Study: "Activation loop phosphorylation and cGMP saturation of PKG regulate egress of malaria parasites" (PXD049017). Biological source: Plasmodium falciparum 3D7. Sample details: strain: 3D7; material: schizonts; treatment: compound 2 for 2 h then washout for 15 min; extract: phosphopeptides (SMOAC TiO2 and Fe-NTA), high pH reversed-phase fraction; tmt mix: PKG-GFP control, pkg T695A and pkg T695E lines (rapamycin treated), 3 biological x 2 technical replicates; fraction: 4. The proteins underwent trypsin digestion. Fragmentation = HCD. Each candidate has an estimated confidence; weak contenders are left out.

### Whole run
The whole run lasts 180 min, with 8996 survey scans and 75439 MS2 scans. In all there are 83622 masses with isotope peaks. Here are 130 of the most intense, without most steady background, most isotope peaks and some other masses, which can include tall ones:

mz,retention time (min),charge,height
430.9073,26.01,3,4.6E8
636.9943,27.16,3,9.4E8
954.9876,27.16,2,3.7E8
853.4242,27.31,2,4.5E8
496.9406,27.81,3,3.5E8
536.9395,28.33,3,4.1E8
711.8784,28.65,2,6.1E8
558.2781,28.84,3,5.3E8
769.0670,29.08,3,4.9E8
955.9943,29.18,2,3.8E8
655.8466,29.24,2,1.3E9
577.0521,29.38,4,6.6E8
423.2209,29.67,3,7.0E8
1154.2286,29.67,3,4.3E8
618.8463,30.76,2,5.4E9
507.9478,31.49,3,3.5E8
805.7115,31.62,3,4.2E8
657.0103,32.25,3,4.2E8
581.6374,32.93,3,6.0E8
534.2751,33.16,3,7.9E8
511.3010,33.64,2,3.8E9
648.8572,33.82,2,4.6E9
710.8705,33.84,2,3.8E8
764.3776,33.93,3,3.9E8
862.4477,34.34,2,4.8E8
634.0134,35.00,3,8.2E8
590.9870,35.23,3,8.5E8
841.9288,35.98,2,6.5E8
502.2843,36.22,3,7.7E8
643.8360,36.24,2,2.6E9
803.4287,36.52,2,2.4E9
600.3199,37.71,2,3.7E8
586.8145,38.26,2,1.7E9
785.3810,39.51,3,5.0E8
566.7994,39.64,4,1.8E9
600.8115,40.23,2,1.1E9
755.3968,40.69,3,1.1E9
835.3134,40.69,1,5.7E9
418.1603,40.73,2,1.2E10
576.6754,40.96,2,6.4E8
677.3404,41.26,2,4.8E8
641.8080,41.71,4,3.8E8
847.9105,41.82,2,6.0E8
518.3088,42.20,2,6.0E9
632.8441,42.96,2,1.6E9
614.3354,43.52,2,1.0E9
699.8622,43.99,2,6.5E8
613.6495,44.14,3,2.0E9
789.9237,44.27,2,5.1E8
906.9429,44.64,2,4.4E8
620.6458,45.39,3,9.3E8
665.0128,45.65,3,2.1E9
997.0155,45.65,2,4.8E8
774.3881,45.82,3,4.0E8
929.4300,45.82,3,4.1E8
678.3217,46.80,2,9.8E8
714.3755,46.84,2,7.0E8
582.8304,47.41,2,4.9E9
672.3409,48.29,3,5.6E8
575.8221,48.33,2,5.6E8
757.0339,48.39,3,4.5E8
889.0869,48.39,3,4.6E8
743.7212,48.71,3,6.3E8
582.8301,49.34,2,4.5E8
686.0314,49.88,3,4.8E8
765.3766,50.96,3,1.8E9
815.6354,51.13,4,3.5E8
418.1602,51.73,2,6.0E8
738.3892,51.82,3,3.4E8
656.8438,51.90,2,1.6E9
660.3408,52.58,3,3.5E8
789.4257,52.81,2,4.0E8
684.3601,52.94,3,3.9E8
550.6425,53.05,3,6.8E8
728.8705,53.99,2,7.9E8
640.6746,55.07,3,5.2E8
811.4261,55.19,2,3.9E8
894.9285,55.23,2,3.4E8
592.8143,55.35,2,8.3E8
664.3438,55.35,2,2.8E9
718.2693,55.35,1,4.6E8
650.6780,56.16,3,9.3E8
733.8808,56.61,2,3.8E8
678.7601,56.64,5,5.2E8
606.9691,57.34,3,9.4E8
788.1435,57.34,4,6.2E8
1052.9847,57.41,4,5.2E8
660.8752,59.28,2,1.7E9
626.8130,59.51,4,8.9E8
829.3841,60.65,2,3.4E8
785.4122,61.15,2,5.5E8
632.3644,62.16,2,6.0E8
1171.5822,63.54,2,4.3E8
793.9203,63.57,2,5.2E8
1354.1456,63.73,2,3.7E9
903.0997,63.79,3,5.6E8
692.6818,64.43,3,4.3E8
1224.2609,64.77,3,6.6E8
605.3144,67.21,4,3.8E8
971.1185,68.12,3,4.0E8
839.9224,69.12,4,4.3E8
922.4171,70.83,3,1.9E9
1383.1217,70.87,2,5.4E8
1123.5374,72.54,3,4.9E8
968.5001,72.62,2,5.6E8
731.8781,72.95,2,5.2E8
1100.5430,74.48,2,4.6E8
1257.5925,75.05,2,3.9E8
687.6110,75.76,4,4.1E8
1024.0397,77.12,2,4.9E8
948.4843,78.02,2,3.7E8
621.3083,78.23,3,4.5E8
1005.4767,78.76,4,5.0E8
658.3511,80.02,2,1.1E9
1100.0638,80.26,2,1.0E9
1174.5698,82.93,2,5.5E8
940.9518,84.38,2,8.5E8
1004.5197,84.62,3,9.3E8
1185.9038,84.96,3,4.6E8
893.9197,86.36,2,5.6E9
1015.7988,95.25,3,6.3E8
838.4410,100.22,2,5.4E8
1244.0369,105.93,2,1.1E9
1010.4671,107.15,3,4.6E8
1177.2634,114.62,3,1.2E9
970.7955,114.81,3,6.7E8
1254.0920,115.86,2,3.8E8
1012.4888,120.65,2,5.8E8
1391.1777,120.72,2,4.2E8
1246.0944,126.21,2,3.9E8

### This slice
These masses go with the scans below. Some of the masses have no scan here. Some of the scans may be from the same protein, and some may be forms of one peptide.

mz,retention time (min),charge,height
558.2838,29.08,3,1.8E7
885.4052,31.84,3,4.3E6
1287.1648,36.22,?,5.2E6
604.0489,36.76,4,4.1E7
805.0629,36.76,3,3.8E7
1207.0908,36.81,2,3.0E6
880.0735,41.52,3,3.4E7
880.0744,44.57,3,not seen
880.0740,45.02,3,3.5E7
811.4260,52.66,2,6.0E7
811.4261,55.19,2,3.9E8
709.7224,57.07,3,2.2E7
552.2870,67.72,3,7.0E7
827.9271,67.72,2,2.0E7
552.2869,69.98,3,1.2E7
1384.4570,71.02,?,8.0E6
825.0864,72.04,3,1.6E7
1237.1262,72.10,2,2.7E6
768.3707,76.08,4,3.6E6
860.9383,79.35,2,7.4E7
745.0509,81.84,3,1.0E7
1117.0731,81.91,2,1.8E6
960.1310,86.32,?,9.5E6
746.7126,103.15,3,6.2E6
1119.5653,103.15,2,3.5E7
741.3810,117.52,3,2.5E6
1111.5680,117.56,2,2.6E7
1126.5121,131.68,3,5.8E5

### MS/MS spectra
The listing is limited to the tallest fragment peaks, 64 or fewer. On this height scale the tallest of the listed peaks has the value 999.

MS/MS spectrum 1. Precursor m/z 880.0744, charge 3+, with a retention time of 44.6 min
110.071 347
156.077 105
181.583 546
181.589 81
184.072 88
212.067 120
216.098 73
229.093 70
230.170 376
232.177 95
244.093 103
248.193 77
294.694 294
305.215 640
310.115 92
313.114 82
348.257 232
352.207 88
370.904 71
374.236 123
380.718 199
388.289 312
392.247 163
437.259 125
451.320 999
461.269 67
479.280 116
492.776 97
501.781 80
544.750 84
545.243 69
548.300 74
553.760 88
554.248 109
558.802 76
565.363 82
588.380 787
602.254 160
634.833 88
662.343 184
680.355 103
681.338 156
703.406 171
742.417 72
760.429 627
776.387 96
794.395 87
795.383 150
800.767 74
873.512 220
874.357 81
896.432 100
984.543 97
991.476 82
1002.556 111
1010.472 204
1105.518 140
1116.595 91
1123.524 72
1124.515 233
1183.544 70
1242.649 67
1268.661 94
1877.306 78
Annotation: 451.320: y1; 588.380: y2; 294.694: y2^2; 703.406: y3; 352.207: y3^2; 760.429: y4; 380.718: y4^2; 873.512: y5; 437.259: y5^2; 1002.556: y6; 501.781: y6^2; 1116.595: y7; 558.802: y7^2; 392.247: b1; 479.280: b2; 680.355: b4; 794.395: b5; 742.417: y4-H2O; 984.543: y6-H2O; 492.776: y6-H2O^2; 461.269: b2-H2O; 548.300: b3-H2O; 662.343: b4-H2O; 776.387: b5-H2O; 991.476: b7-H3PO4; 1105.518: b8-H3PO4; 216.098: int NE-CO; 229.093: int NN; 244.093: int NE; 310.115: int GDH; 110.071: H immonium; 305.215: intact tag
Rank 1: [+304.2071]-SSSNNT[+79.9663]NNMTSNEIGDHK[+304.2071] - leaning, 65%; or [+304.2071]-SSS[+79.9663]NNTNNMTSNEIGDHK[+304.2071] - doubtful, 30%
Localization is not certain.
Protein: Nucleoside transporter 2 (PF3D7_0824400, Q8IB78)

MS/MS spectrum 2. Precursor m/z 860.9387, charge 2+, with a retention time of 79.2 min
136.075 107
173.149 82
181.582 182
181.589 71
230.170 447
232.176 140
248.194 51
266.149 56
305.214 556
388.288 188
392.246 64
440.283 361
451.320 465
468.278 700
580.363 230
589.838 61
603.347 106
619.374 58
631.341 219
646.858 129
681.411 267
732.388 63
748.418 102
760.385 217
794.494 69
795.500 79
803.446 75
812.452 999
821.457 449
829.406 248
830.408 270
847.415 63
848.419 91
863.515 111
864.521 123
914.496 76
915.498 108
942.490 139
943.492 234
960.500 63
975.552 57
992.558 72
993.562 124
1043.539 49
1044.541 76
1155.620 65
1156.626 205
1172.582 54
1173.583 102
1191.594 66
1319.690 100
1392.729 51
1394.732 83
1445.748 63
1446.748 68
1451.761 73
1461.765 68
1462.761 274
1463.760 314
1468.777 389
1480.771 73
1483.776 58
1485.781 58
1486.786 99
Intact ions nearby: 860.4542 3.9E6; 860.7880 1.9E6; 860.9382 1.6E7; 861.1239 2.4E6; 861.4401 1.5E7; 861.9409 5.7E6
Annotation: 451.320: y1; 580.363: y2; 681.411: y3; 794.494: y4; 468.278: b1; 631.341: b2; 760.385: b3; 863.515: y5-H3PO4; 992.558: y6-H3PO4; 1155.620: y7-H3PO4; 829.406: b4-H3PO4; 942.490: b5-H3PO4; 1043.539: b6-H3PO4; 1172.582: b7-H3PO4; 440.283: a1; 603.347: a2; 732.388: a3; 136.075: Y immonium; 305.214: intact tag; 864.521: y5-H3PO4 13C
Rank 1: [+304.2071]-YYES[+79.9663]ITEK[+304.2071] - confident, 98%
Protein: Nucleoside transporter 2 (PF3D7_0824400, Q8IB78)

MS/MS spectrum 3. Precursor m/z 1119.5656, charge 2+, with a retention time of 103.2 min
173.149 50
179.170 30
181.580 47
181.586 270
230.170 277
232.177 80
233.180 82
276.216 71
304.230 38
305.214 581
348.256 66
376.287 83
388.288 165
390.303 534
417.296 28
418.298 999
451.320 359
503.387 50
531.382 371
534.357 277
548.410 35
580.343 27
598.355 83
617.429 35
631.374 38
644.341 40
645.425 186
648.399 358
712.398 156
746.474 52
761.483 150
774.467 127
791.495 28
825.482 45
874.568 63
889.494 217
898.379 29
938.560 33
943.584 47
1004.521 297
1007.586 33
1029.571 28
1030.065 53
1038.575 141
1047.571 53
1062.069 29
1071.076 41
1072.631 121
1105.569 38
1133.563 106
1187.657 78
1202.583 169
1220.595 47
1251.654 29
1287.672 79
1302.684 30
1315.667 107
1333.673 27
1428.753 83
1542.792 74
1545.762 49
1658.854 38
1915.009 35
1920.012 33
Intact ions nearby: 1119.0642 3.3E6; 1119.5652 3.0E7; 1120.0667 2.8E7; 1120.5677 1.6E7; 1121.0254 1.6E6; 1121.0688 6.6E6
Annotation: 451.320: y1; 598.355: y2; 712.398: y3; 825.482: y4; 938.560: y5; 1105.569: y6; 418.298: b1; 531.382: b2; 645.425: b3; 774.467: b4; 889.494: b5; 1004.521: b6; 1133.563: b7; 534.357: y2-CH4SO; 580.343: y2-H2O; 648.399: y3-CH4SO; 761.483: y4-CH4SO; 874.568: y5-CH4SO; 1007.586: y6-H3PO4; 1251.654: y8-H3PO4; 1202.583: b8-H3PO4; 1315.667: b9-H3PO4; 1428.753: b10-H3PO4; 1542.792: b11-H3PO4; 390.303: a1; 503.387: a2; 617.429: a3; 746.474: a4; 305.214: intact tag
Rank 1: [+304.2071]-IINEDDES[+79.9663]LLNM[+15.9949]K[+304.2071] - confident, 99%
Protein: Nucleoside transporter 2 (PF3D7_0824400, Q8IB78)

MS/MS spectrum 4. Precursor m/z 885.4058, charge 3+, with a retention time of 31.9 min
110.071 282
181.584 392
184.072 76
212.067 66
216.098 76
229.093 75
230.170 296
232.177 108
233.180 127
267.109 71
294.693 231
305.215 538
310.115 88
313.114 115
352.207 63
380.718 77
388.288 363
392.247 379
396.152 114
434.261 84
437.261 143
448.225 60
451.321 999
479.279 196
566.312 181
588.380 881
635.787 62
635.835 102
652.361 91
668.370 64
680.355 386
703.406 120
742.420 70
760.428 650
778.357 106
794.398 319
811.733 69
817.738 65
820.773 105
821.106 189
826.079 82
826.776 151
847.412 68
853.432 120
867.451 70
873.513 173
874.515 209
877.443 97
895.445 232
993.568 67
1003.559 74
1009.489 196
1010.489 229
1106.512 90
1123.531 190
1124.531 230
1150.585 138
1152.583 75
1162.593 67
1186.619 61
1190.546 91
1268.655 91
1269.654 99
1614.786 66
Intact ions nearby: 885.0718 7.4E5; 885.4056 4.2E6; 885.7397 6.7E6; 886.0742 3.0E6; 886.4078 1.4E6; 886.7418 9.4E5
Annotation: 451.321: y1; 588.380: y2; 294.693: y2^2; 703.406: y3; 352.207: y3^2; 760.428: y4; 380.718: y4^2; 873.513: y5; 437.261: y5^2; 392.247: b1; 479.279: b2; 566.312: b3; 680.355: b4; 794.398: b5; 895.445: b6; 1009.489: b7; 1123.531: b8; 742.420: y4-H2O; 877.443: b6-H2O; 1106.512: b8-NH3; 652.361: a4; 867.451: a6; 216.098: int NT; 229.093: int NN; 310.115: int GDH; 110.071: H immonium; 305.215: intact tag; 1010.489: b7 13C; 1124.531: b8 13C
Rank 1: [+304.2071]-SSSNNTNNM[+15.9949]TS[+79.9663]NEIGDHK[+304.2071] - tentative, 55%; or [+304.2071]-SSSNNTNNM[+15.9949]T[+79.9663]SNEIGDHK[+304.2071] - tentative, 40%
Localization is not certain.
Protein: Nucleoside transporter 2 (PF3D7_0824400, Q8IB78)

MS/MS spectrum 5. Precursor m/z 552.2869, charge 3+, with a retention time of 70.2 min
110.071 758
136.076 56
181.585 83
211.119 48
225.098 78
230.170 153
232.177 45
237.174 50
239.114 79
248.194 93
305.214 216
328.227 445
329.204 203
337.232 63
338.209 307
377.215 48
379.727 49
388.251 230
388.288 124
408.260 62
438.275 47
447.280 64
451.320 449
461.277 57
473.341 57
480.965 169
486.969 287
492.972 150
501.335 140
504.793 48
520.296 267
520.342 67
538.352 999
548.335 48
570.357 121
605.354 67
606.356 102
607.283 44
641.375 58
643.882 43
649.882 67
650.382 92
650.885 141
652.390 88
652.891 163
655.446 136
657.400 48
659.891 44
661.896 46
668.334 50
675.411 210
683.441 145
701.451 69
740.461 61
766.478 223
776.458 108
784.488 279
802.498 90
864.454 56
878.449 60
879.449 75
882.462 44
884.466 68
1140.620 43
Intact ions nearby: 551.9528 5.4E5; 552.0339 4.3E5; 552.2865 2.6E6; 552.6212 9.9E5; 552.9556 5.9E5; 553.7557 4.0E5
Annotation: 451.320: y1; 538.352: y2; 675.411: y3; 338.209: y3^2; 776.458: y4; 520.342: y2-H2O; 657.400: y3-H2O; 329.204: y3-H2O^2; 379.727: y4-H2O^2; 501.335: b2-H3PO4; 668.334: b3-H3PO4; 882.462: b5-H3PO4; 110.071: H immonium; 305.214: intact tag
Rank 1: [+304.2071]-T[+79.9663]LS[+79.9663]LTHSK[+304.2071] - tentative, 55%; or [+304.2071]-T[+79.9663]LSLT[+79.9663]HSK[+304.2071] - tentative, 40%
Localization is not certain.
Protein: Nucleoside transporter 2 (PF3D7_0824400, Q8IB78)

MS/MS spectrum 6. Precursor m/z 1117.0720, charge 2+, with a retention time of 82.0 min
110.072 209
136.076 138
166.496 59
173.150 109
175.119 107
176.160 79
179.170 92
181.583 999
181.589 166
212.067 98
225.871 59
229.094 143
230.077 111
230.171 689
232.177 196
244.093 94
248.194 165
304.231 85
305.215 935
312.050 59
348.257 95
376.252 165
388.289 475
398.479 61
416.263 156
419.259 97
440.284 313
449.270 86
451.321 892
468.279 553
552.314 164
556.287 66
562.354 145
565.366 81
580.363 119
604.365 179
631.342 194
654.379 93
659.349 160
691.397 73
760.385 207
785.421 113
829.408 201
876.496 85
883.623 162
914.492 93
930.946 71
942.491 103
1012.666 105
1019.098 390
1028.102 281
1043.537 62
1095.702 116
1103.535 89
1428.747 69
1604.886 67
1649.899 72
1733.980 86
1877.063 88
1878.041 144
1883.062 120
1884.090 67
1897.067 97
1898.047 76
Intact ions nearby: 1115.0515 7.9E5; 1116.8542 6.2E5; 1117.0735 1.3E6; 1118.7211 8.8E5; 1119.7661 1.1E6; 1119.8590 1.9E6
Compared with scan 2, this peptide measures about 512.27 Da heavier. Recurring here: scan 2's b1, b2, b3 and y1.
Annotation: 451.321: y1; 883.623: y2; 1012.666: y3; 468.279: b1; 631.342: b2; 760.385: b3; 1095.702: y4-H3PO4; 829.408: b4-H3PO4; 942.491: b5-H3PO4; 440.284: a1; 136.076: Y immonium; 305.215: intact tag
Rank 1: [+304.2071]-YYES[+79.9663]IT[+79.9663]EK[+304.2071]K[+304.2071] - confident, 99%
Protein: Nucleoside transporter 2 (PF3D7_0824400, Q8IB78)

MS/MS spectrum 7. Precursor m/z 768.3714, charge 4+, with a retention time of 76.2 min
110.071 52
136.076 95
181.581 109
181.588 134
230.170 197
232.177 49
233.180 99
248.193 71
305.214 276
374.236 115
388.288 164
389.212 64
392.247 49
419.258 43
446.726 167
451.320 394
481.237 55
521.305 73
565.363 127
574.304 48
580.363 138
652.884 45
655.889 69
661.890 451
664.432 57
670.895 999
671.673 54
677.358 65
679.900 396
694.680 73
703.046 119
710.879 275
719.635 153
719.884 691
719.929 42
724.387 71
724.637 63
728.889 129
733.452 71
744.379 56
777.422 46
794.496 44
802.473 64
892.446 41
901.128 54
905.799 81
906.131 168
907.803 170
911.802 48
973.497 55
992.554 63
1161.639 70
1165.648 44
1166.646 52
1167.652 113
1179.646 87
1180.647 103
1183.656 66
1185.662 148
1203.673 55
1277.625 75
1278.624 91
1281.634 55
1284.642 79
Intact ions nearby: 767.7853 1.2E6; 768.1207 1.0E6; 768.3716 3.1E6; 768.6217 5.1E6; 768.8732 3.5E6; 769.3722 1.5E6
Annotation: 451.320: y1; 580.363: y2; 794.496: y4; 419.258: b1; 777.422: b4; 389.212: b4^2; 892.446: b5; 446.726: b5^2; 992.554: y6-H3PO4; 1277.625: y15-H3PO4^2; 481.237: b6-H3PO4^2; 136.076: Y immonium; 305.214: intact tag
Rank 1: [+304.2071]-NSRDDS[+79.9663]YK[+304.2071]YYES[+79.9663]ITEK[+304.2071] - doubtful, 30%; or [+304.2071]-NSRDDS[+79.9663]YK[+304.2071]Y[+79.9663]YESITEK[+304.2071] - doubtful, 15%; or [+304.2071]-NSRDDS[+79.9663]YK[+304.2071]YY[+79.9663]ESITEK[+304.2071] - doubtful, 15%; or [+304.2071]-NSRDDS[+79.9663]Y[+79.9663]K[+304.2071]YYESITEK[+304.2071] - doubtful, 15%
Localization is not certain.
Protein: Nucleoside transporter 2 (PF3D7_0824400, Q8IB78), if the peptide is right

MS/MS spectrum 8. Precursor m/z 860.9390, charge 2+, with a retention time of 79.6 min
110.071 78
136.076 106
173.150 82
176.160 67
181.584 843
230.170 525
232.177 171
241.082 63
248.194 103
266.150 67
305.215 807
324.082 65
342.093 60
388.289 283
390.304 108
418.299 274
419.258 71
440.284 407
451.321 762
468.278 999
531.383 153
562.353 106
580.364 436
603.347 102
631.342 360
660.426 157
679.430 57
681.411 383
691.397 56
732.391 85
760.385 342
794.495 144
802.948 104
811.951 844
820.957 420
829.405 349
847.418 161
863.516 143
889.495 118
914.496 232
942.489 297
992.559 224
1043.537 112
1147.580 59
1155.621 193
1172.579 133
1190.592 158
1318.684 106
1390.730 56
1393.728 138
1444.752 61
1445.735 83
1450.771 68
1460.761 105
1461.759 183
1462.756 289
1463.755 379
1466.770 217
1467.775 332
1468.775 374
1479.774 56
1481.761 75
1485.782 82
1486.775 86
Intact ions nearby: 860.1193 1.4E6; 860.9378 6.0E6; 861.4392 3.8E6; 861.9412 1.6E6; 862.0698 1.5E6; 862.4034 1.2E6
The same precursor as scan 2 and at about the same time. Recurring here: that scan's b1, b2, b3, y1, y2, y3 and y4.
Annotation: 451.321: y1; 580.364: y2; 681.411: y3; 794.495: y4; 468.278: b1; 631.342: b2; 760.385: b3; 562.353: y2-H2O; 863.516: y5-H3PO4; 992.559: y6-H3PO4; 1155.621: y7-H3PO4; 829.405: b4-H3PO4; 942.489: b5-H3PO4; 1043.537: b6-H3PO4; 1172.579: b7-H3PO4; 440.284: a1; 603.347: a2; 732.391: a3; 811.951: precursor-H3PO4^2; 136.076: Y immonium; 305.215: intact tag
Rank 1: [+304.2071]-YYES[+79.9663]ITEK[+304.2071] - confident, 99%
Protein: Nucleoside transporter 2 (PF3D7_0824400, Q8IB78)

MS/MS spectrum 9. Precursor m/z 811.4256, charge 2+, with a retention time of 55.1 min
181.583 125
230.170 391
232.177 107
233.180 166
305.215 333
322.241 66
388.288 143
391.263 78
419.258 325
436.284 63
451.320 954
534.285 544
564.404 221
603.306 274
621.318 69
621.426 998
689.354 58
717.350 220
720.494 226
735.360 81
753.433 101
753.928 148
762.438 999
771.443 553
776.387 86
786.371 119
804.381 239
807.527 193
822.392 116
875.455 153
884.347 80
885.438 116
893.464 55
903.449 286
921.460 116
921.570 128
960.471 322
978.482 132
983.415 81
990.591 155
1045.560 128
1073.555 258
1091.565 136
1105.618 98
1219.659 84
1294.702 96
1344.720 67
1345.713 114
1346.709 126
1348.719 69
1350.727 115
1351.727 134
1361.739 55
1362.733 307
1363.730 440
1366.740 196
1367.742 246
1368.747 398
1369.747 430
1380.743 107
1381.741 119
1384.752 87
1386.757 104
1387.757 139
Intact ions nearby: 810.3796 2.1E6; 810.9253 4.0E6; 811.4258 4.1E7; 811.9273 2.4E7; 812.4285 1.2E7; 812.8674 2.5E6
Annotation: 451.320: y1; 564.404: y2; 621.426: y3; 720.494: y4; 807.527: y5; 921.570: y6; 419.258: b1; 534.285: b2; 990.591: y7-H3PO4; 1105.618: y8-H3PO4; 603.306: b3-H3PO4; 717.350: b4-H3PO4; 804.381: b5-H3PO4; 884.347: b5-H2O; 903.449: b6-H3PO4; 983.415: b6-H2O; 960.471: b7-H3PO4; 1073.555: b8-H3PO4; 391.263: a1; 762.438: precursor-H3PO4^2; 305.215: intact tag
Rank 1: [+304.2071]-NDS[+79.9663]NSVGIK[+304.2071] - fairly confident, 95%
Protein: Nucleoside transporter 2 (PF3D7_0824400, Q8IB78)

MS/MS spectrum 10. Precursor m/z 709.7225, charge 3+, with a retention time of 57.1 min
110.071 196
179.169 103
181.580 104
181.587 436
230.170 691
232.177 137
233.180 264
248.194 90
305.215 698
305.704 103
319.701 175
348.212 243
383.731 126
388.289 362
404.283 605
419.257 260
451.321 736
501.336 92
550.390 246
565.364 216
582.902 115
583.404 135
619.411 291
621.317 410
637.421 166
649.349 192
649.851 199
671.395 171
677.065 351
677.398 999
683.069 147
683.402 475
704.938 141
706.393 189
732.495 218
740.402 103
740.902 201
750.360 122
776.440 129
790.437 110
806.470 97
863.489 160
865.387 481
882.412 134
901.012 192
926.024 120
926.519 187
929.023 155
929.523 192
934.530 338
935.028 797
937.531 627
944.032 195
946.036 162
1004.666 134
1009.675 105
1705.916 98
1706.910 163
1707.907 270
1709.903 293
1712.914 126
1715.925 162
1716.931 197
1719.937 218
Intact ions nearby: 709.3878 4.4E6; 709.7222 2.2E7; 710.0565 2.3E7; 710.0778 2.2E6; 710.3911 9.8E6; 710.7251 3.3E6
Annotation: 451.321: y1; 550.390: y2; 419.257: b1; 621.317: b3; 750.360: b4; 865.387: b5; 649.349: b6^2; 619.411: y3-H3PO4; 732.495: y4-H3PO4; 582.902: y5-H3PO4^2; 704.938: y7-H3PO4^2; 740.402: b8-H3PO4^2; 677.065: precursor-H3PO4^3; 305.215: intact tag; 583.404: y5-H3PO4^2 13C; 649.851: b6^2 13C
Rank 1: [+304.2071]-NSDEDK[+304.2071]IS[+79.9663]VK[+304.2071] - confident, 99%
Protein: Homeobox-containing protein (PF3D7_1452400, Q8IKV2)

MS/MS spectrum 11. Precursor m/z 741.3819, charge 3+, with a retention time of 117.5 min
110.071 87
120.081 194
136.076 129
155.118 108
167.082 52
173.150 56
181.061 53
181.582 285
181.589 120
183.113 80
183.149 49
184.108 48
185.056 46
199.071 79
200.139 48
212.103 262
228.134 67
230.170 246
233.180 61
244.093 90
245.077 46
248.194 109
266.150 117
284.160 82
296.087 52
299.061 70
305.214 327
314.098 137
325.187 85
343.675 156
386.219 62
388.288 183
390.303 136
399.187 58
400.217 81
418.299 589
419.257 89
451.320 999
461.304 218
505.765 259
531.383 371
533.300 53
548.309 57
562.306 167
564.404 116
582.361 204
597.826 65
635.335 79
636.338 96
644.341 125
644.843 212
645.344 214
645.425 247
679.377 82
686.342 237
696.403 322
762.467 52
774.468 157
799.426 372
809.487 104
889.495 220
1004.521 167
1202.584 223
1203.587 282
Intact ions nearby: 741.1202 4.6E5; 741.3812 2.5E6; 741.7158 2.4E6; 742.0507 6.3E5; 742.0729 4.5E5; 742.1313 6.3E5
Compared with scan 3, this peptide measures about 15.99 Da lighter. Recurring here: that scan's b1, b2, b3, b4, b5, b6 and y1. Moved by the same mass: that scan's y2 to 582.361, y3 to 696.403, y4 to 809.487.
Annotation: 451.320: y1; 582.361: y2; 696.403: y3; 809.487: y4; 418.299: b1; 531.383: b2; 645.425: b3; 774.468: b4; 889.495: b5; 1004.521: b6; 679.377: y3-NH3; 1202.584: b8-H3PO4; 390.303: a1; 305.214: intact tag; 1203.587: b8-H3PO4 13C
Rank 1: [+304.2071]-IINEDDES[+79.9663]LLNMK[+304.2071] - confident, 99%
Protein: Nucleoside transporter 2 (PF3D7_0824400, Q8IB78)

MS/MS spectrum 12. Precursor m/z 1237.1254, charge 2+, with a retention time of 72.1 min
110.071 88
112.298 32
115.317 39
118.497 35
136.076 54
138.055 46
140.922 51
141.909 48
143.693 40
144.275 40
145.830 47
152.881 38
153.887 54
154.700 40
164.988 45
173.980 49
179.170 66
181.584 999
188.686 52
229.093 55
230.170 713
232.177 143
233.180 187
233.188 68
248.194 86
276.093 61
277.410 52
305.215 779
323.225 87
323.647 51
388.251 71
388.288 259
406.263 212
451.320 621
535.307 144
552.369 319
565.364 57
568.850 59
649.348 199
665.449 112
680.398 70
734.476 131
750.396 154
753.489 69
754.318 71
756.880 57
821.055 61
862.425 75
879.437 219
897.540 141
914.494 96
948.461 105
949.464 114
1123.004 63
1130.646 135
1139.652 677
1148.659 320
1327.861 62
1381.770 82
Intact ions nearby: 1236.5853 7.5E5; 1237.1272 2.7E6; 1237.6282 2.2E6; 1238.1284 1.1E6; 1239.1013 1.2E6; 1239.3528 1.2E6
Annotation: 451.320: y1; 552.369: y2; 665.449: y3; 862.425: y8^2; 406.263: b1; 535.307: b2; 649.348: b3; 750.396: b4; 879.437: b5; 734.476: y4-H3PO4; 897.540: y5-H3PO4; 948.461: b6-H3PO4; 136.076: Y immonium; 305.215: intact tag; 949.464: b6-H3PO4 13C
Rank 1: [+304.2071]-TENTES[+79.9663]K[+304.2071]YS[+79.9663]LTK[+304.2071] - confident, 98%
Protein: Nucleoside transporter 2 (PF3D7_0824400, Q8IB78)

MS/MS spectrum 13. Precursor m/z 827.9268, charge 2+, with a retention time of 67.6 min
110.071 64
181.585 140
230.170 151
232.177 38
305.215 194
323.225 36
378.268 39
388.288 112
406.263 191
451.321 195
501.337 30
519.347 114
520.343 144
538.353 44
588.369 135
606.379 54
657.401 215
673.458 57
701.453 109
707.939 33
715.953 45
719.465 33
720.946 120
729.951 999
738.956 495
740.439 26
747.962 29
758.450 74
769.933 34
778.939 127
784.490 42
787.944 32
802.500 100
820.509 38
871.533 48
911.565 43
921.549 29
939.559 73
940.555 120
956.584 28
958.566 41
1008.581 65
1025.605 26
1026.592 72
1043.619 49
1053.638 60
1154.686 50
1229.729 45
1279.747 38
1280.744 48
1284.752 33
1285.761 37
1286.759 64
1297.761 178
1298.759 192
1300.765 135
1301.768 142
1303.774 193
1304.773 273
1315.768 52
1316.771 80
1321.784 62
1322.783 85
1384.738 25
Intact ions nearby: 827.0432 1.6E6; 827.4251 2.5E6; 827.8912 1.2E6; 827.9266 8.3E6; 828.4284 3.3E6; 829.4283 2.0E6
Annotation: 451.321: y1; 406.263: b1; 519.347: b2; 520.343: y2-H3PO4; 657.401: y3-H3PO4; 758.450: y4-H3PO4; 871.533: y5-H3PO4; 501.337: b2-H2O; 588.369: b3-H3PO4; 701.453: b4-H3PO4; 802.500: b5-H3PO4; 939.559: b6-H3PO4; 378.268: a1; 778.939: precursor-H3PO4^2; 110.071: H immonium; 305.215: intact tag
Rank 1: [+304.2071]-TLS[+79.9663]LTHS[+79.9663]K[+304.2071] - fairly confident, 95%
Protein: Nucleoside transporter 2 (PF3D7_0824400, Q8IB78)

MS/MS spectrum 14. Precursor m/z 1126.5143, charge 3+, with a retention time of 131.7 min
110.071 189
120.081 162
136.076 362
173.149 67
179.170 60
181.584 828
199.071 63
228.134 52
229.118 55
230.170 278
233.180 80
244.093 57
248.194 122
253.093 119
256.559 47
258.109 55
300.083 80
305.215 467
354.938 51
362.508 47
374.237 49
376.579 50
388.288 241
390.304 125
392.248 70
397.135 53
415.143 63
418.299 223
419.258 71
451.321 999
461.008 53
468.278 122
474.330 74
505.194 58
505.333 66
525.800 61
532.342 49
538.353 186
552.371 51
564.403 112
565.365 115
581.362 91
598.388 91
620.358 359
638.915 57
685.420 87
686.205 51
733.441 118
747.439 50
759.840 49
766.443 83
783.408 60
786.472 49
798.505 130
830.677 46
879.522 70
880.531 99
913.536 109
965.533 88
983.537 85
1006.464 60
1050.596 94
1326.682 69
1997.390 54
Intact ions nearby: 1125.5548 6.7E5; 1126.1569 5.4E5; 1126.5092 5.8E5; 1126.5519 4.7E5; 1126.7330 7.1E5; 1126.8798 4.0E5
Annotation: 451.321: y1; 598.388: y2; 685.420: y3; 798.505: y4; 913.536: y5; 1050.596: y6; 525.800: y6^2; 418.299: b1; 505.333: b2; 620.358: b3; 733.441: b4; 983.537: b6; 1326.682: b9; 581.362: y2-NH3; 965.533: b6-H2O; 390.304: a1; 229.118: int DI; 253.093: int DH; 110.071: H immonium; 120.081: F immonium; 136.076: Y immonium; 305.215: intact tag
Rank 1: [+304.2071]-ISDIYSIDDYDSDY[+79.9663]YDHDLSFK[+304.2071] - doubtful, 35%; or [+304.2071]-ISDIYSIDDYDS[+79.9663]DYYDHDLSFK[+304.2071] - doubtful, 25%; or [+304.2071]-ISDIYSIDDYDSDYY[+79.9663]DHDLSFK[+304.2071] - doubtful, 20%; or [+304.2071]-ISDIYSIDDY[+79.9663]DSDYYDHDLSFK[+304.2071] - doubtful, 15%
Localization is not certain.
Protein: Homeobox-containing protein (PF3D7_1452400, Q8IKV2)

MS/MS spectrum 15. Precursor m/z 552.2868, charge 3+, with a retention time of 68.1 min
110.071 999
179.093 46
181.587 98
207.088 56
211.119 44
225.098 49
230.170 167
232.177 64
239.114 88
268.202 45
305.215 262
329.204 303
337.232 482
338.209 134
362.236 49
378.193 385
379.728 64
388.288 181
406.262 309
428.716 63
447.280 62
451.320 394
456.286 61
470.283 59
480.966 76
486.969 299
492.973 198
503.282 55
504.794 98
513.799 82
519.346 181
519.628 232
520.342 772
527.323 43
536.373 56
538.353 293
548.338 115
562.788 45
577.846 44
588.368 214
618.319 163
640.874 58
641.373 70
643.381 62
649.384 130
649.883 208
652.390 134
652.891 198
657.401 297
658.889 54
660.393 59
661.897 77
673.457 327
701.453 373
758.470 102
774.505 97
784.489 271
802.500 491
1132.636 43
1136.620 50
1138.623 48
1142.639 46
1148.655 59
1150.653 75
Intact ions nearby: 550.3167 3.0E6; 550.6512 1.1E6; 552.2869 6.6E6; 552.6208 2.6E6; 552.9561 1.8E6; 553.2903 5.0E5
Same neutral mass as scan 13, at another charge and at about the same time. Shared peaks include scan 13's b1, b2 and y1.
Annotation: 451.320: y1; 618.319: y2; 378.193: y3^2; 428.716: y4^2; 406.262: b1; 519.346: b2; 520.342: y2-H3PO4; 657.401: y3-H3PO4; 329.204: y3-H3PO4^2; 379.728: y4-H3PO4^2; 588.368: b3-H3PO4; 701.453: b4-H3PO4; 802.500: b5-H3PO4; 470.283: b6-H3PO4^2; 519.628: precursor-H3PO4^3; 211.119: int TH-CO; 239.114: int TH; 110.071: H immonium; 305.215: intact tag
Rank 1: [+304.2071]-TLS[+79.9663]LTHS[+79.9663]K[+304.2071] - confident, 99%
Protein: Nucleoside transporter 2 (PF3D7_0824400, Q8IB78)

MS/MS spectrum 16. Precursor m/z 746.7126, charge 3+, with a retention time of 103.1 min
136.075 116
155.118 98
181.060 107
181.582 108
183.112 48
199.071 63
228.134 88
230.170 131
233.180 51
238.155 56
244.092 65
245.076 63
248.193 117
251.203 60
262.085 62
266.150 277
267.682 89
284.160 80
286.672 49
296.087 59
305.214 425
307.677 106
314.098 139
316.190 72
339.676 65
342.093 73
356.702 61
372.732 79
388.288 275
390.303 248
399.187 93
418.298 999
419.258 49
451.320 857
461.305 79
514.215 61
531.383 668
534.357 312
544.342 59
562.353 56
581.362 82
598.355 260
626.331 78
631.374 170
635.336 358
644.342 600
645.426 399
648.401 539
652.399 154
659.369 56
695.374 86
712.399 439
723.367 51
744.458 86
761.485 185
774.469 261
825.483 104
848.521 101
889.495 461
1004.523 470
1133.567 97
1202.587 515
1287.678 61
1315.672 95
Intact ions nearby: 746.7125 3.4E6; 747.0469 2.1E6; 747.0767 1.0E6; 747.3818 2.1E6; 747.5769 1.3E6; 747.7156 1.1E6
The same neutral mass as scan 3, in a different charge state and at about the same time. Recurring here: that scan's b4, b5, b6, b7, y1, y2, y3 and y4.
Annotation: 451.320: y1; 598.355: y2; 712.399: y3; 356.702: y3^2; 825.483: y4; 418.298: b1; 531.383: b2; 645.426: b3; 774.469: b4; 889.495: b5; 1004.523: b6; 1133.567: b7; 534.357: y2-CH4SO; 648.401: y3-CH4SO; 695.374: y3-NH3; 761.485: y4-CH4SO; 626.331: y8-H3PO4^2; 1202.587: b8-H3PO4; 1315.672: b9-H3PO4; 390.303: a1; 228.134: int IN; 244.092: int NE; 245.076: int ED; 262.085: int NM[+15.9949]; 305.214: intact tag
Rank 1: [+304.2071]-IINEDDES[+79.9663]LLNM[+15.9949]K[+304.2071] - confident, 99%
Protein: Nucleoside transporter 2 (PF3D7_0824400, Q8IB78)

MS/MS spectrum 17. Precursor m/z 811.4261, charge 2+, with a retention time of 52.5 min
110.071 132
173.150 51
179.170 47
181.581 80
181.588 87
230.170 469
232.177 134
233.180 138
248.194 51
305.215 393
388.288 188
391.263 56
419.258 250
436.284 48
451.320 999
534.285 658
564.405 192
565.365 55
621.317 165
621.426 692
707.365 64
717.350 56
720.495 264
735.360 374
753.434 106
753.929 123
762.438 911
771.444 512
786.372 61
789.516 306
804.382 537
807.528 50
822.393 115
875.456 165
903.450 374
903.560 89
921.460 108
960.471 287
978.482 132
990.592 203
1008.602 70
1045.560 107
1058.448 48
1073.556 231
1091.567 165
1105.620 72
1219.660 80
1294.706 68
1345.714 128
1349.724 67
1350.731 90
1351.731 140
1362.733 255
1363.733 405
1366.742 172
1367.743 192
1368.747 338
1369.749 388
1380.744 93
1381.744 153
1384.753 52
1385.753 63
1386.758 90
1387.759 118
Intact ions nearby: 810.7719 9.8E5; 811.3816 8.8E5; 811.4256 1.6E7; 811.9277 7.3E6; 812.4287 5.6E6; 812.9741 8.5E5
Same precursor as scan 9, but 3 min earlier. A modification may sit on another residue here, which would move the fragments between the two sites. Recurring here: that scan's b1, b2, y1, y2, y3 and y4.
Annotation: 451.320: y1; 564.405: y2; 621.426: y3; 720.495: y4; 419.258: b1; 534.285: b2; 621.317: b3; 735.360: b4; 1058.448: b7; 789.516: y5-H3PO4; 903.560: y6-H3PO4; 990.592: y7-H3PO4; 1105.620: y8-H3PO4; 717.350: b4-H2O; 804.382: b5-H3PO4; 903.450: b6-H3PO4; 960.471: b7-H3PO4; 1073.556: b8-H3PO4; 391.263: a1; 707.365: a4; 762.438: precursor-H3PO4^2; 305.215: intact tag
Rank 1: [+304.2071]-NDSNS[+79.9663]VGIK[+304.2071] - confident, 99%
Protein: Nucleoside transporter 2 (PF3D7_0824400, Q8IB78)

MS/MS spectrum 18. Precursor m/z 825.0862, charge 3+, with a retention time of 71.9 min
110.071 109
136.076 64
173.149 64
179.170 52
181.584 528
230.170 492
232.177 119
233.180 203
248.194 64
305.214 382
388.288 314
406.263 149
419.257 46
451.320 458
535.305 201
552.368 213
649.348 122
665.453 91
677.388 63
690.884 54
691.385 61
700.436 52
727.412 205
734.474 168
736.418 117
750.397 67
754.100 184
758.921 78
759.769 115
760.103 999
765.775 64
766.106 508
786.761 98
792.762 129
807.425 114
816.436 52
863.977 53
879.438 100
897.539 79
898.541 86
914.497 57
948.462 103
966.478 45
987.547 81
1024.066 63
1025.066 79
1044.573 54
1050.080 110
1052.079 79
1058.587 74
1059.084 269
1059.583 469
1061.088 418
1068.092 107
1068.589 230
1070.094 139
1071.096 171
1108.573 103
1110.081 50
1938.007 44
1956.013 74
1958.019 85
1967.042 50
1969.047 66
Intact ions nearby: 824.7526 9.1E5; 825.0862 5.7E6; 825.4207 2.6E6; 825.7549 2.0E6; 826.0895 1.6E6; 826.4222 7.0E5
Same neutral mass as scan 12, in a different charge state and at about the same time. Recurring here: scan 12's b1, b2, b3, b4, b5, y1, y2 and y3.
Annotation: 451.320: y1; 552.368: y2; 665.453: y3; 406.263: b1; 535.305: b2; 649.348: b3; 750.397: b4; 879.438: b5; 734.474: y4-H3PO4; 897.539: y5-H3PO4; 948.462: b6-H3PO4; 690.884: b7-H3PO4^2; 136.076: Y immonium; 305.214: intact tag; 691.385: b7-H3PO4^2 13C; 898.541: y5-H3PO4 13C
Rank 1: [+304.2071]-TENTES[+79.9663]K[+304.2071]YS[+79.9663]LTK[+304.2071] - confident, 98%
Protein: Nucleoside transporter 2 (PF3D7_0824400, Q8IB78)

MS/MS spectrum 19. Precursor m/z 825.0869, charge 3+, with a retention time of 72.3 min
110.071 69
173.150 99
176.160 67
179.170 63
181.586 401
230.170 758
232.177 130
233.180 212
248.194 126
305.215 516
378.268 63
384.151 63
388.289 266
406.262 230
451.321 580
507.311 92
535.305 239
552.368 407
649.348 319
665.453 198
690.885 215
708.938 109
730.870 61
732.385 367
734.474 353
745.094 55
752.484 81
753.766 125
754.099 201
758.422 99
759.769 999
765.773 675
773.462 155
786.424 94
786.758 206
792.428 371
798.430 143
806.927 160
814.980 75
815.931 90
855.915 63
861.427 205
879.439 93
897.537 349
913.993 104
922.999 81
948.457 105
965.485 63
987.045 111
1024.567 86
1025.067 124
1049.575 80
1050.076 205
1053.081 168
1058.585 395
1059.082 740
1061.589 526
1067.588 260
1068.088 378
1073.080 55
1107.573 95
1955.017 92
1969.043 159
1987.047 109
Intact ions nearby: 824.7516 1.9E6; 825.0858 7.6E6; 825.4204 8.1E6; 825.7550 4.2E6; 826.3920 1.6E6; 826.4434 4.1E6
Same precursor as scan 18 and at about the same time. A modification may sit on another residue here, which would move the fragments between the two sites. Shared peaks include that scan's b1, b2, b3, y1, y2 and y3.
Annotation: 451.321: y1; 552.368: y2; 665.453: y3; 406.262: b1; 535.305: b2; 649.348: b3; 734.474: y4-H3PO4; 897.537: y5-H3PO4; 708.938: y7-H3PO4^2; 773.462: y8-H3PO4^2; 732.385: b4-H3PO4; 861.427: b5-H3PO4; 948.457: b6-H3PO4; 690.885: b7-H3PO4^2; 730.870: b7-H2O^2; 855.915: b9-H3PO4^2; 378.268: a1; 507.311: a2; 792.428: precursor-H3PO4^3; 305.215: intact tag
Rank 1: [+304.2071]-TENT[+79.9663]ESK[+304.2071]YS[+79.9663]LTK[+304.2071] - fairly confident, 95%
Protein: Nucleoside transporter 2 (PF3D7_0824400, Q8IB78)

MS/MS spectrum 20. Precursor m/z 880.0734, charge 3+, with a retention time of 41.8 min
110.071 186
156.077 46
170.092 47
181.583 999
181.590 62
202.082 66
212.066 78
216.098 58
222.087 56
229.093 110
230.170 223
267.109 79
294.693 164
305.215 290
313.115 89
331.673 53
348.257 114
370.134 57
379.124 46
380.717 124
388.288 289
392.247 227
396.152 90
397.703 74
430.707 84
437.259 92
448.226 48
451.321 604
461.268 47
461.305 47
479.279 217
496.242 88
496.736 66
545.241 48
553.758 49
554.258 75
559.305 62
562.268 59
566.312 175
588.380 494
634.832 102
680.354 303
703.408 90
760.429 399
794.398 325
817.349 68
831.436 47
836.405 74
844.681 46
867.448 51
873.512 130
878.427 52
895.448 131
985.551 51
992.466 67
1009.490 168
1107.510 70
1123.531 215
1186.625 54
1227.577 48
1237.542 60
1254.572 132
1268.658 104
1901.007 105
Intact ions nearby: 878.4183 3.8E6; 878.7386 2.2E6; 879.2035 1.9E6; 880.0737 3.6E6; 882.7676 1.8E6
Annotation: 451.321: y1; 588.380: y2; 294.693: y2^2; 703.408: y3; 760.429: y4; 380.717: y4^2; 873.512: y5; 437.259: y5^2; 392.247: b1; 479.279: b2; 566.312: b3; 680.354: b4; 794.398: b5; 895.448: b6; 1009.490: b7; 1123.531: b8; 1254.572: b9; 461.268: b2-H2O; 878.427: b6-NH3; 992.466: b7-NH3; 1237.542: b9-NH3; 867.448: a6; 202.082: int SN; 216.098: int NT; 229.093: int NN; 110.071: H immonium; 305.215: intact tag
Rank 1: [+304.2071]-SSSNNTNNMTS[+79.9663]NEIGDHK[+304.2071] - leaning, 80%; or [+304.2071]-SSSNNTNNMT[+79.9663]SNEIGDHK[+304.2071] - doubtful, 20%
Localization is not certain.
Protein: Nucleoside transporter 2 (PF3D7_0824400, Q8IB78)

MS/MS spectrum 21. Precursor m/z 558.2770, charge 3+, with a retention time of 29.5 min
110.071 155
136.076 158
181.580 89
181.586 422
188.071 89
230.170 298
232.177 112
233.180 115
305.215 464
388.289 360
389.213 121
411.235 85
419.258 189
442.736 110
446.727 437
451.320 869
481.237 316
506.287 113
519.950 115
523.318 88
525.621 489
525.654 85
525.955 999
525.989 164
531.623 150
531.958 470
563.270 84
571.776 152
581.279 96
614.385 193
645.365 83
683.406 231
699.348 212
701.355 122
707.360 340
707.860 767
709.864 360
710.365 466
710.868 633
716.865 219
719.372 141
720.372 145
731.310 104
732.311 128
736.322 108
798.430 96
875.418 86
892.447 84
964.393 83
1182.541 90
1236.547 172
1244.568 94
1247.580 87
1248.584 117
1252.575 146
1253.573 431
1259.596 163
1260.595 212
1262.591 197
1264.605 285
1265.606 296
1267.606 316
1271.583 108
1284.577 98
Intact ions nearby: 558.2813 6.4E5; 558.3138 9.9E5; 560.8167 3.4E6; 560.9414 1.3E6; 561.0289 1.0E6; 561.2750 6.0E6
Annotation: 451.320: y1; 614.385: y2; 419.258: b1; 506.287: b2; 389.213: b4^2; 892.447: b5; 446.727: b5^2; 683.406: y3-H3PO4; 798.430: y4-H3PO4; 645.365: b3-NH3; 875.418: b5-NH3; 481.237: b6-H3PO4^2; 525.621: precursor-H3PO4^3; 136.076: Y immonium; 305.215: intact tag
Rank 1: [+304.2071]-NSRDDS[+79.9663]YK[+304.2071] - confident, 99%
Protein: Nucleoside transporter 2 (PF3D7_0824400, Q8IB78)

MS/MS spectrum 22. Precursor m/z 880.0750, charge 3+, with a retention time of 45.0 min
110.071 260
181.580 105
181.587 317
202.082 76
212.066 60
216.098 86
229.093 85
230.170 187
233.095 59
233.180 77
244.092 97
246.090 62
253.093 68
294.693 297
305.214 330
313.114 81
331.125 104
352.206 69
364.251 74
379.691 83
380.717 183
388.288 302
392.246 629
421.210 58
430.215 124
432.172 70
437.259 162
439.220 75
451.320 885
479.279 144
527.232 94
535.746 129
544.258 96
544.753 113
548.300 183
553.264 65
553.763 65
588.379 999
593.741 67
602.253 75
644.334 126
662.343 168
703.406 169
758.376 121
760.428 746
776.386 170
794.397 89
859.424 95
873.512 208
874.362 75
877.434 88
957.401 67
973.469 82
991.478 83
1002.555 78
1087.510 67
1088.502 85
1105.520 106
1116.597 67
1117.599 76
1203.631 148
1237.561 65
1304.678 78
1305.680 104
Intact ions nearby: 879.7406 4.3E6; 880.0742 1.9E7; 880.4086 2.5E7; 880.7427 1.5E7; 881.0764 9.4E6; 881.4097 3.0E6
Annotation: 451.320: y1; 588.379: y2; 294.693: y2^2; 703.406: y3; 352.206: y3^2; 760.428: y4; 380.717: y4^2; 873.512: y5; 437.259: y5^2; 1002.555: y6; 1116.597: y7; 1203.631: y8; 1304.678: y9; 392.246: b1; 479.279: b2; 874.362: b5; 644.334: y9-NH3^2; 548.300: b3-H3PO4; 662.343: b4-H3PO4; 776.386: b5-H3PO4; 877.434: b6-H3PO4; 957.401: b6-H2O; 991.478: b7-H3PO4; 1105.520: b8-H3PO4; 364.251: a1; 202.082: int SN; 216.098: int NT; 229.093: int NN; 233.095: int MT; 244.092: int NE; 246.090: int NM; 253.093: int DH; 313.114: int SNE-H2O; 331.125: int SNE; 432.172: int TSNE; 110.071: H immonium; 305.214: intact tag; 1117.599: y7 13C; 1305.680: y9 13C
Rank 1: [+304.2071]-SSS[+79.9663]NNTNNMTSNEIGDHK[+304.2071] - fairly confident, 95%
Protein: Nucleoside transporter 2 (PF3D7_0824400, Q8IB78)

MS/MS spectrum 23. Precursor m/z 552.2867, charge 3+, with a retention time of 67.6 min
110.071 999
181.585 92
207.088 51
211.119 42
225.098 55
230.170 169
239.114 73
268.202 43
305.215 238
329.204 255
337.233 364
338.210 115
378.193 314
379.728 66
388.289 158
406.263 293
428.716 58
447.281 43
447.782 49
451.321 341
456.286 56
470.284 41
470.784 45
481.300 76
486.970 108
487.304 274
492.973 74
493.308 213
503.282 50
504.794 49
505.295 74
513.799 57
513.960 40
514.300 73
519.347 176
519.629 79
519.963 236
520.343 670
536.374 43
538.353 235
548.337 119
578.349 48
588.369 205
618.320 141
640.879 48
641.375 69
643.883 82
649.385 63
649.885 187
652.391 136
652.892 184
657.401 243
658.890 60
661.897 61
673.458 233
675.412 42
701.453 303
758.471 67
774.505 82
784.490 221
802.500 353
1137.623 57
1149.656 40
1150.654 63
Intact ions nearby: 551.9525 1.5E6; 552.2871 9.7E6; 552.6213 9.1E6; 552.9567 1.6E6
Same precursor as scan 15 and at about the same time. The peaks in common include that scan's b1, b2, y1, y2, y3^2 and y4^2.
Annotation: 451.321: y1; 618.320: y2; 378.193: y3^2; 428.716: y4^2; 406.263: b1; 519.347: b2; 520.343: y2-H3PO4; 657.401: y3-H3PO4; 329.204: y3-H3PO4^2; 379.728: y4-H3PO4^2; 588.369: b3-H3PO4; 701.453: b4-H3PO4; 802.500: b5-H3PO4; 470.284: b6-H3PO4^2; 519.629: precursor-H3PO4^3; 211.119: int TH-CO; 239.114: int TH; 110.071: H immonium; 305.215: intact tag; 470.784: b6-H3PO4^2 13C
Rank 1: [+304.2071]-TLS[+79.9663]LTHS[+79.9663]K[+304.2071] - confident, 99%
Protein: Nucleoside transporter 2 (PF3D7_0824400, Q8IB78)

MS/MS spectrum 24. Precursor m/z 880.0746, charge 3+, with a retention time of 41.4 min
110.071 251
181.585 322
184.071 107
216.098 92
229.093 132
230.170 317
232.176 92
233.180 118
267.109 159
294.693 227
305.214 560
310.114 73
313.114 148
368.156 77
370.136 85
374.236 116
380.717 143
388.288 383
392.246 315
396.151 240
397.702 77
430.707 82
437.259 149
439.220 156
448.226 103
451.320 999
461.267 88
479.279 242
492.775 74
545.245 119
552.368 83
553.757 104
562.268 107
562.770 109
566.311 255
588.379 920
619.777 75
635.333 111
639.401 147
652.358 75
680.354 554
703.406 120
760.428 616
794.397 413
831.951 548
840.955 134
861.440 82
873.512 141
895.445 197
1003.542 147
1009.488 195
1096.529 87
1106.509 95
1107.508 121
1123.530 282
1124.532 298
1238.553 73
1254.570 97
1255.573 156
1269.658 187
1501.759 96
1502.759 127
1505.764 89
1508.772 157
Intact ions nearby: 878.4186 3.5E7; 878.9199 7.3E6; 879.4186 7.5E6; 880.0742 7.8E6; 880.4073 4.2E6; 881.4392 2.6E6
Same precursor as scan 22, but 4 min earlier. A modification may sit on another residue here, which would move the fragments between the two sites. Shared peaks include scan 22's y1, y2, y2^2, y3, y4, y4^2, y5 and y5^2.
Annotation: 451.320: y1; 588.379: y2; 294.693: y2^2; 703.406: y3; 760.428: y4; 380.717: y4^2; 873.512: y5; 437.259: y5^2; 392.246: b1; 479.279: b2; 566.311: b3; 680.354: b4; 794.397: b5; 895.445: b6; 1009.488: b7; 1123.530: b8; 1254.570: b9; 492.775: y6-H2O^2; 461.267: b2-H2O; 1106.509: b8-NH3; 652.358: a4; 216.098: int NT; 229.093: int NN; 310.114: int GDH; 110.071: H immonium; 305.214: intact tag; 1107.508: b8-NH3 13C; 1124.532: b8 13C
Rank 1: [+304.2071]-SSSNNTNNMTS[+79.9663]NEIGDHK[+304.2071] - leaning, 65%; or [+304.2071]-SSSNNTNNMT[+79.9663]SNEIGDHK[+304.2071] - doubtful, 30%
Localization is not certain.
Protein: Nucleoside transporter 2 (PF3D7_0824400, Q8IB78)

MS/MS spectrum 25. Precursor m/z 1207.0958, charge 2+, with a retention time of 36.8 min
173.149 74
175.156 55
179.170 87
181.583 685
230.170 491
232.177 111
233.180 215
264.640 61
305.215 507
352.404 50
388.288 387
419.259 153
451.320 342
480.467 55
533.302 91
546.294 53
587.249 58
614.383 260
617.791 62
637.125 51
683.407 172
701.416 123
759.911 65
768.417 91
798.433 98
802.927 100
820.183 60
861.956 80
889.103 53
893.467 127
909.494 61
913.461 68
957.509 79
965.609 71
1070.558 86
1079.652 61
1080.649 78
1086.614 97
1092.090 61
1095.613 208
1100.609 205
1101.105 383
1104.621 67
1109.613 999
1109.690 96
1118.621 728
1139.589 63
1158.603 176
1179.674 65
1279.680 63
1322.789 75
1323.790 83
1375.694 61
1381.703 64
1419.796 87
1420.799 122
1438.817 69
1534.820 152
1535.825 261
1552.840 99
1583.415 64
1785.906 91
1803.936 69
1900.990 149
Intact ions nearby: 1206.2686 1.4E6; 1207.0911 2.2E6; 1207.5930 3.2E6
Against scan 21, the neutral mass is about 740.37 Da heavier. Recurring here: that scan's b1, y1 and y2.
Annotation: 451.320: y1; 614.383: y2; 419.259: b1; 533.302: b2; 965.609: b3; 1079.652: b4; 683.407: y3-H3PO4; 798.433: y4-H3PO4; 913.461: y5-H3PO4; 1419.796: b7-H3PO4; 1534.820: b8-H3PO4; 305.215: intact tag; 1080.649: b4 13C; 1420.799: b7-H3PO4 13C; 1535.825: b8-H3PO4 13C
Rank 1: [+304.2071]-NNK[+304.2071]NS[+79.9663]RDDS[+79.9663]YK[+304.2071] - confident, 99%
Protein: Nucleoside transporter 2 (PF3D7_0824400, Q8IB78)

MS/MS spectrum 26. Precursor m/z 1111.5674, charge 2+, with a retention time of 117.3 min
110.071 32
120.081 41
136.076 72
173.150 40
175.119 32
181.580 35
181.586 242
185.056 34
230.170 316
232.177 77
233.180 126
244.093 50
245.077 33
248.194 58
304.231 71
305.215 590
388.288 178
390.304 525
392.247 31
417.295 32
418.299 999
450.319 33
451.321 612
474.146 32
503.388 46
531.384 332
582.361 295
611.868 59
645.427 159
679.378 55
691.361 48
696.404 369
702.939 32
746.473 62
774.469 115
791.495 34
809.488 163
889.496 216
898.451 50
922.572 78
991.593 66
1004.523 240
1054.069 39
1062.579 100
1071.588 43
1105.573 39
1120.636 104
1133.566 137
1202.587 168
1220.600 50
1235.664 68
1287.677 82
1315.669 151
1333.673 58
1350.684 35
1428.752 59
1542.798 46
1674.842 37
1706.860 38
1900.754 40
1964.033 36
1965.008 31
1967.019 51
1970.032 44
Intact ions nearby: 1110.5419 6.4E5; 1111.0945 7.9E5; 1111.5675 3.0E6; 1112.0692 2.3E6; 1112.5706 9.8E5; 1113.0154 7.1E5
The same neutral mass as scan 11, in a different charge state and at about the same time. The peaks in common include scan 11's b3, b4, b5, b6, y1, y2, y3 and y4.
Annotation: 451.321: y1; 582.361: y2; 696.404: y3; 809.488: y4; 922.572: y5; 418.299: b1; 531.384: b2; 645.427: b3; 774.469: b4; 889.496: b5; 1004.523: b6; 1133.566: b7; 679.378: y3-NH3; 991.593: y6-H3PO4; 1120.636: y7-H3PO4; 1235.664: y8-H3PO4; 1350.684: y9-H3PO4; 1706.860: y12-H3PO4; 1202.587: b8-H3PO4; 1315.669: b9-H3PO4; 1428.752: b10-H3PO4; 1542.798: b11-H3PO4; 390.304: a1; 503.388: a2; 746.473: a4; 1105.573: a7; 1062.579: precursor-H3PO4^2; 244.093: int NE; 245.077: int ED; 474.146: int NEDD; 305.215: intact tag
Rank 1: [+304.2071]-IINEDDES[+79.9663]LLNMK[+304.2071] - confident, 99%
Protein: Nucleoside transporter 2 (PF3D7_0824400, Q8IB78)

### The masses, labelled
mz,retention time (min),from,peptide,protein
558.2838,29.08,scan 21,[+304.2071]-NSRDDS[+79.9663]YK[+304.2071],Nucleoside transporter 2 (Q8IB78)
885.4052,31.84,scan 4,[+304.2071]-SSSNNTNNM[+15.9949]TS[+79.9663]NEIGDHK[+304.2071] (site uncertain),Nucleoside transporter 2 (Q8IB78)
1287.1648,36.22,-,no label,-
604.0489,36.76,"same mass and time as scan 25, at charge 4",[+304.2071]-NNK[+304.2071]NS[+79.9663]RDDS[+79.9663]YK[+304.2071],Nucleoside transporter 2 (Q8IB78)
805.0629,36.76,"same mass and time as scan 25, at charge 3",[+304.2071]-NNK[+304.2071]NS[+79.9663]RDDS[+79.9663]YK[+304.2071],Nucleoside transporter 2 (Q8IB78)
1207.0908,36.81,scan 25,[+304.2071]-NNK[+304.2071]NS[+79.9663]RDDS[+79.9663]YK[+304.2071],Nucleoside transporter 2 (Q8IB78)
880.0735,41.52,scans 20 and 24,[+304.2071]-SSSNNTNNMTS[+79.9663]NEIGDHK[+304.2071] (site uncertain),Nucleoside transporter 2 (Q8IB78)
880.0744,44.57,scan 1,[+304.2071]-SSSNNT[+79.9663]NNMTSNEIGDHK[+304.2071] (site uncertain),Nucleoside transporter 2 (Q8IB78)
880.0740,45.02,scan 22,[+304.2071]-SSS[+79.9663]NNTNNMTSNEIGDHK[+304.2071],Nucleoside transporter 2 (Q8IB78)
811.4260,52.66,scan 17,[+304.2071]-NDSNS[+79.9663]VGIK[+304.2071],Nucleoside transporter 2 (Q8IB78)
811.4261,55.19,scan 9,[+304.2071]-NDS[+79.9663]NSVGIK[+304.2071],Nucleoside transporter 2 (Q8IB78)
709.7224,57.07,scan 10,[+304.2071]-NSDEDK[+304.2071]IS[+79.9663]VK[+304.2071],Homeobox-containing protein (Q8IKV2)
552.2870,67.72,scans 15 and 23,[+304.2071]-TLS[+79.9663]LTHS[+79.9663]K[+304.2071],Nucleoside transporter 2 (Q8IB78)
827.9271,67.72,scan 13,[+304.2071]-TLS[+79.9663]LTHS[+79.9663]K[+304.2071],Nucleoside transporter 2 (Q8IB78)
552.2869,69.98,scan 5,[+304.2071]-T[+79.9663]LS[+79.9663]LTHSK[+304.2071] (site uncertain),Nucleoside transporter 2 (Q8IB78)
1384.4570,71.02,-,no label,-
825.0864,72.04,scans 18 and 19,[+304.2071]-TENTES[+79.9663]K[+304.2071]YS[+79.9663]LTK[+304.2071],Nucleoside transporter 2 (Q8IB78)
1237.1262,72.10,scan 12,[+304.2071]-TENTES[+79.9663]K[+304.2071]YS[+79.9663]LTK[+304.2071],Nucleoside transporter 2 (Q8IB78)
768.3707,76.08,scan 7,[+304.2071]-NSRDDS[+79.9663]YK[+304.2071]YYES[+79.9663]ITEK[+304.2071] (only a guess),"Nucleoside transporter 2 (Q8IB78), if the peptide is right"
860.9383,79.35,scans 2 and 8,[+304.2071]-YYES[+79.9663]ITEK[+304.2071],Nucleoside transporter 2 (Q8IB78)
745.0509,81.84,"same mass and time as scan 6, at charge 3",[+304.2071]-YYES[+79.9663]IT[+79.9663]EK[+304.2071]K[+304.2071],Nucleoside transporter 2 (Q8IB78)
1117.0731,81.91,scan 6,[+304.2071]-YYES[+79.9663]IT[+79.9663]EK[+304.2071]K[+304.2071],Nucleoside transporter 2 (Q8IB78)
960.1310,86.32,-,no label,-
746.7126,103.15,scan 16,[+304.2071]-IINEDDES[+79.9663]LLNM[+15.9949]K[+304.2071],Nucleoside transporter 2 (Q8IB78)
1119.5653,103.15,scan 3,[+304.2071]-IINEDDES[+79.9663]LLNM[+15.9949]K[+304.2071],Nucleoside transporter 2 (Q8IB78)
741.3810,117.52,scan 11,[+304.2071]-IINEDDES[+79.9663]LLNMK[+304.2071],Nucleoside transporter 2 (Q8IB78)
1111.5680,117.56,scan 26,[+304.2071]-IINEDDES[+79.9663]LLNMK[+304.2071],Nucleoside transporter 2 (Q8IB78)
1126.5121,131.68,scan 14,[+304.2071]-ISDIYSIDDYDSDY[+79.9663]YDHDLSFK[+304.2071] (site uncertain),Homeobox-containing protein (Q8IKV2)

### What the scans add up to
- Scans 1, 2, 3, 4, 5, 6, 8, 9, 11, 12, 13, 15, 16, 17, 18, 19, 20, 21, 22, 23, 24, 25 and 26: 9 peptides of Nucleoside transporter 2 (PF3D7_0824400, Q8IB78). These scans cover residues 20-32, 272-291, 310-348 and 370-377 of its 585 residues. Scan 7 may belong here too.
- Scans 10 and 14: 2 peptides of Homeobox-containing protein (PF3D7_1452400, Q8IKV2). These scans cover residues 393-402 and 616-637 of its 900 residues.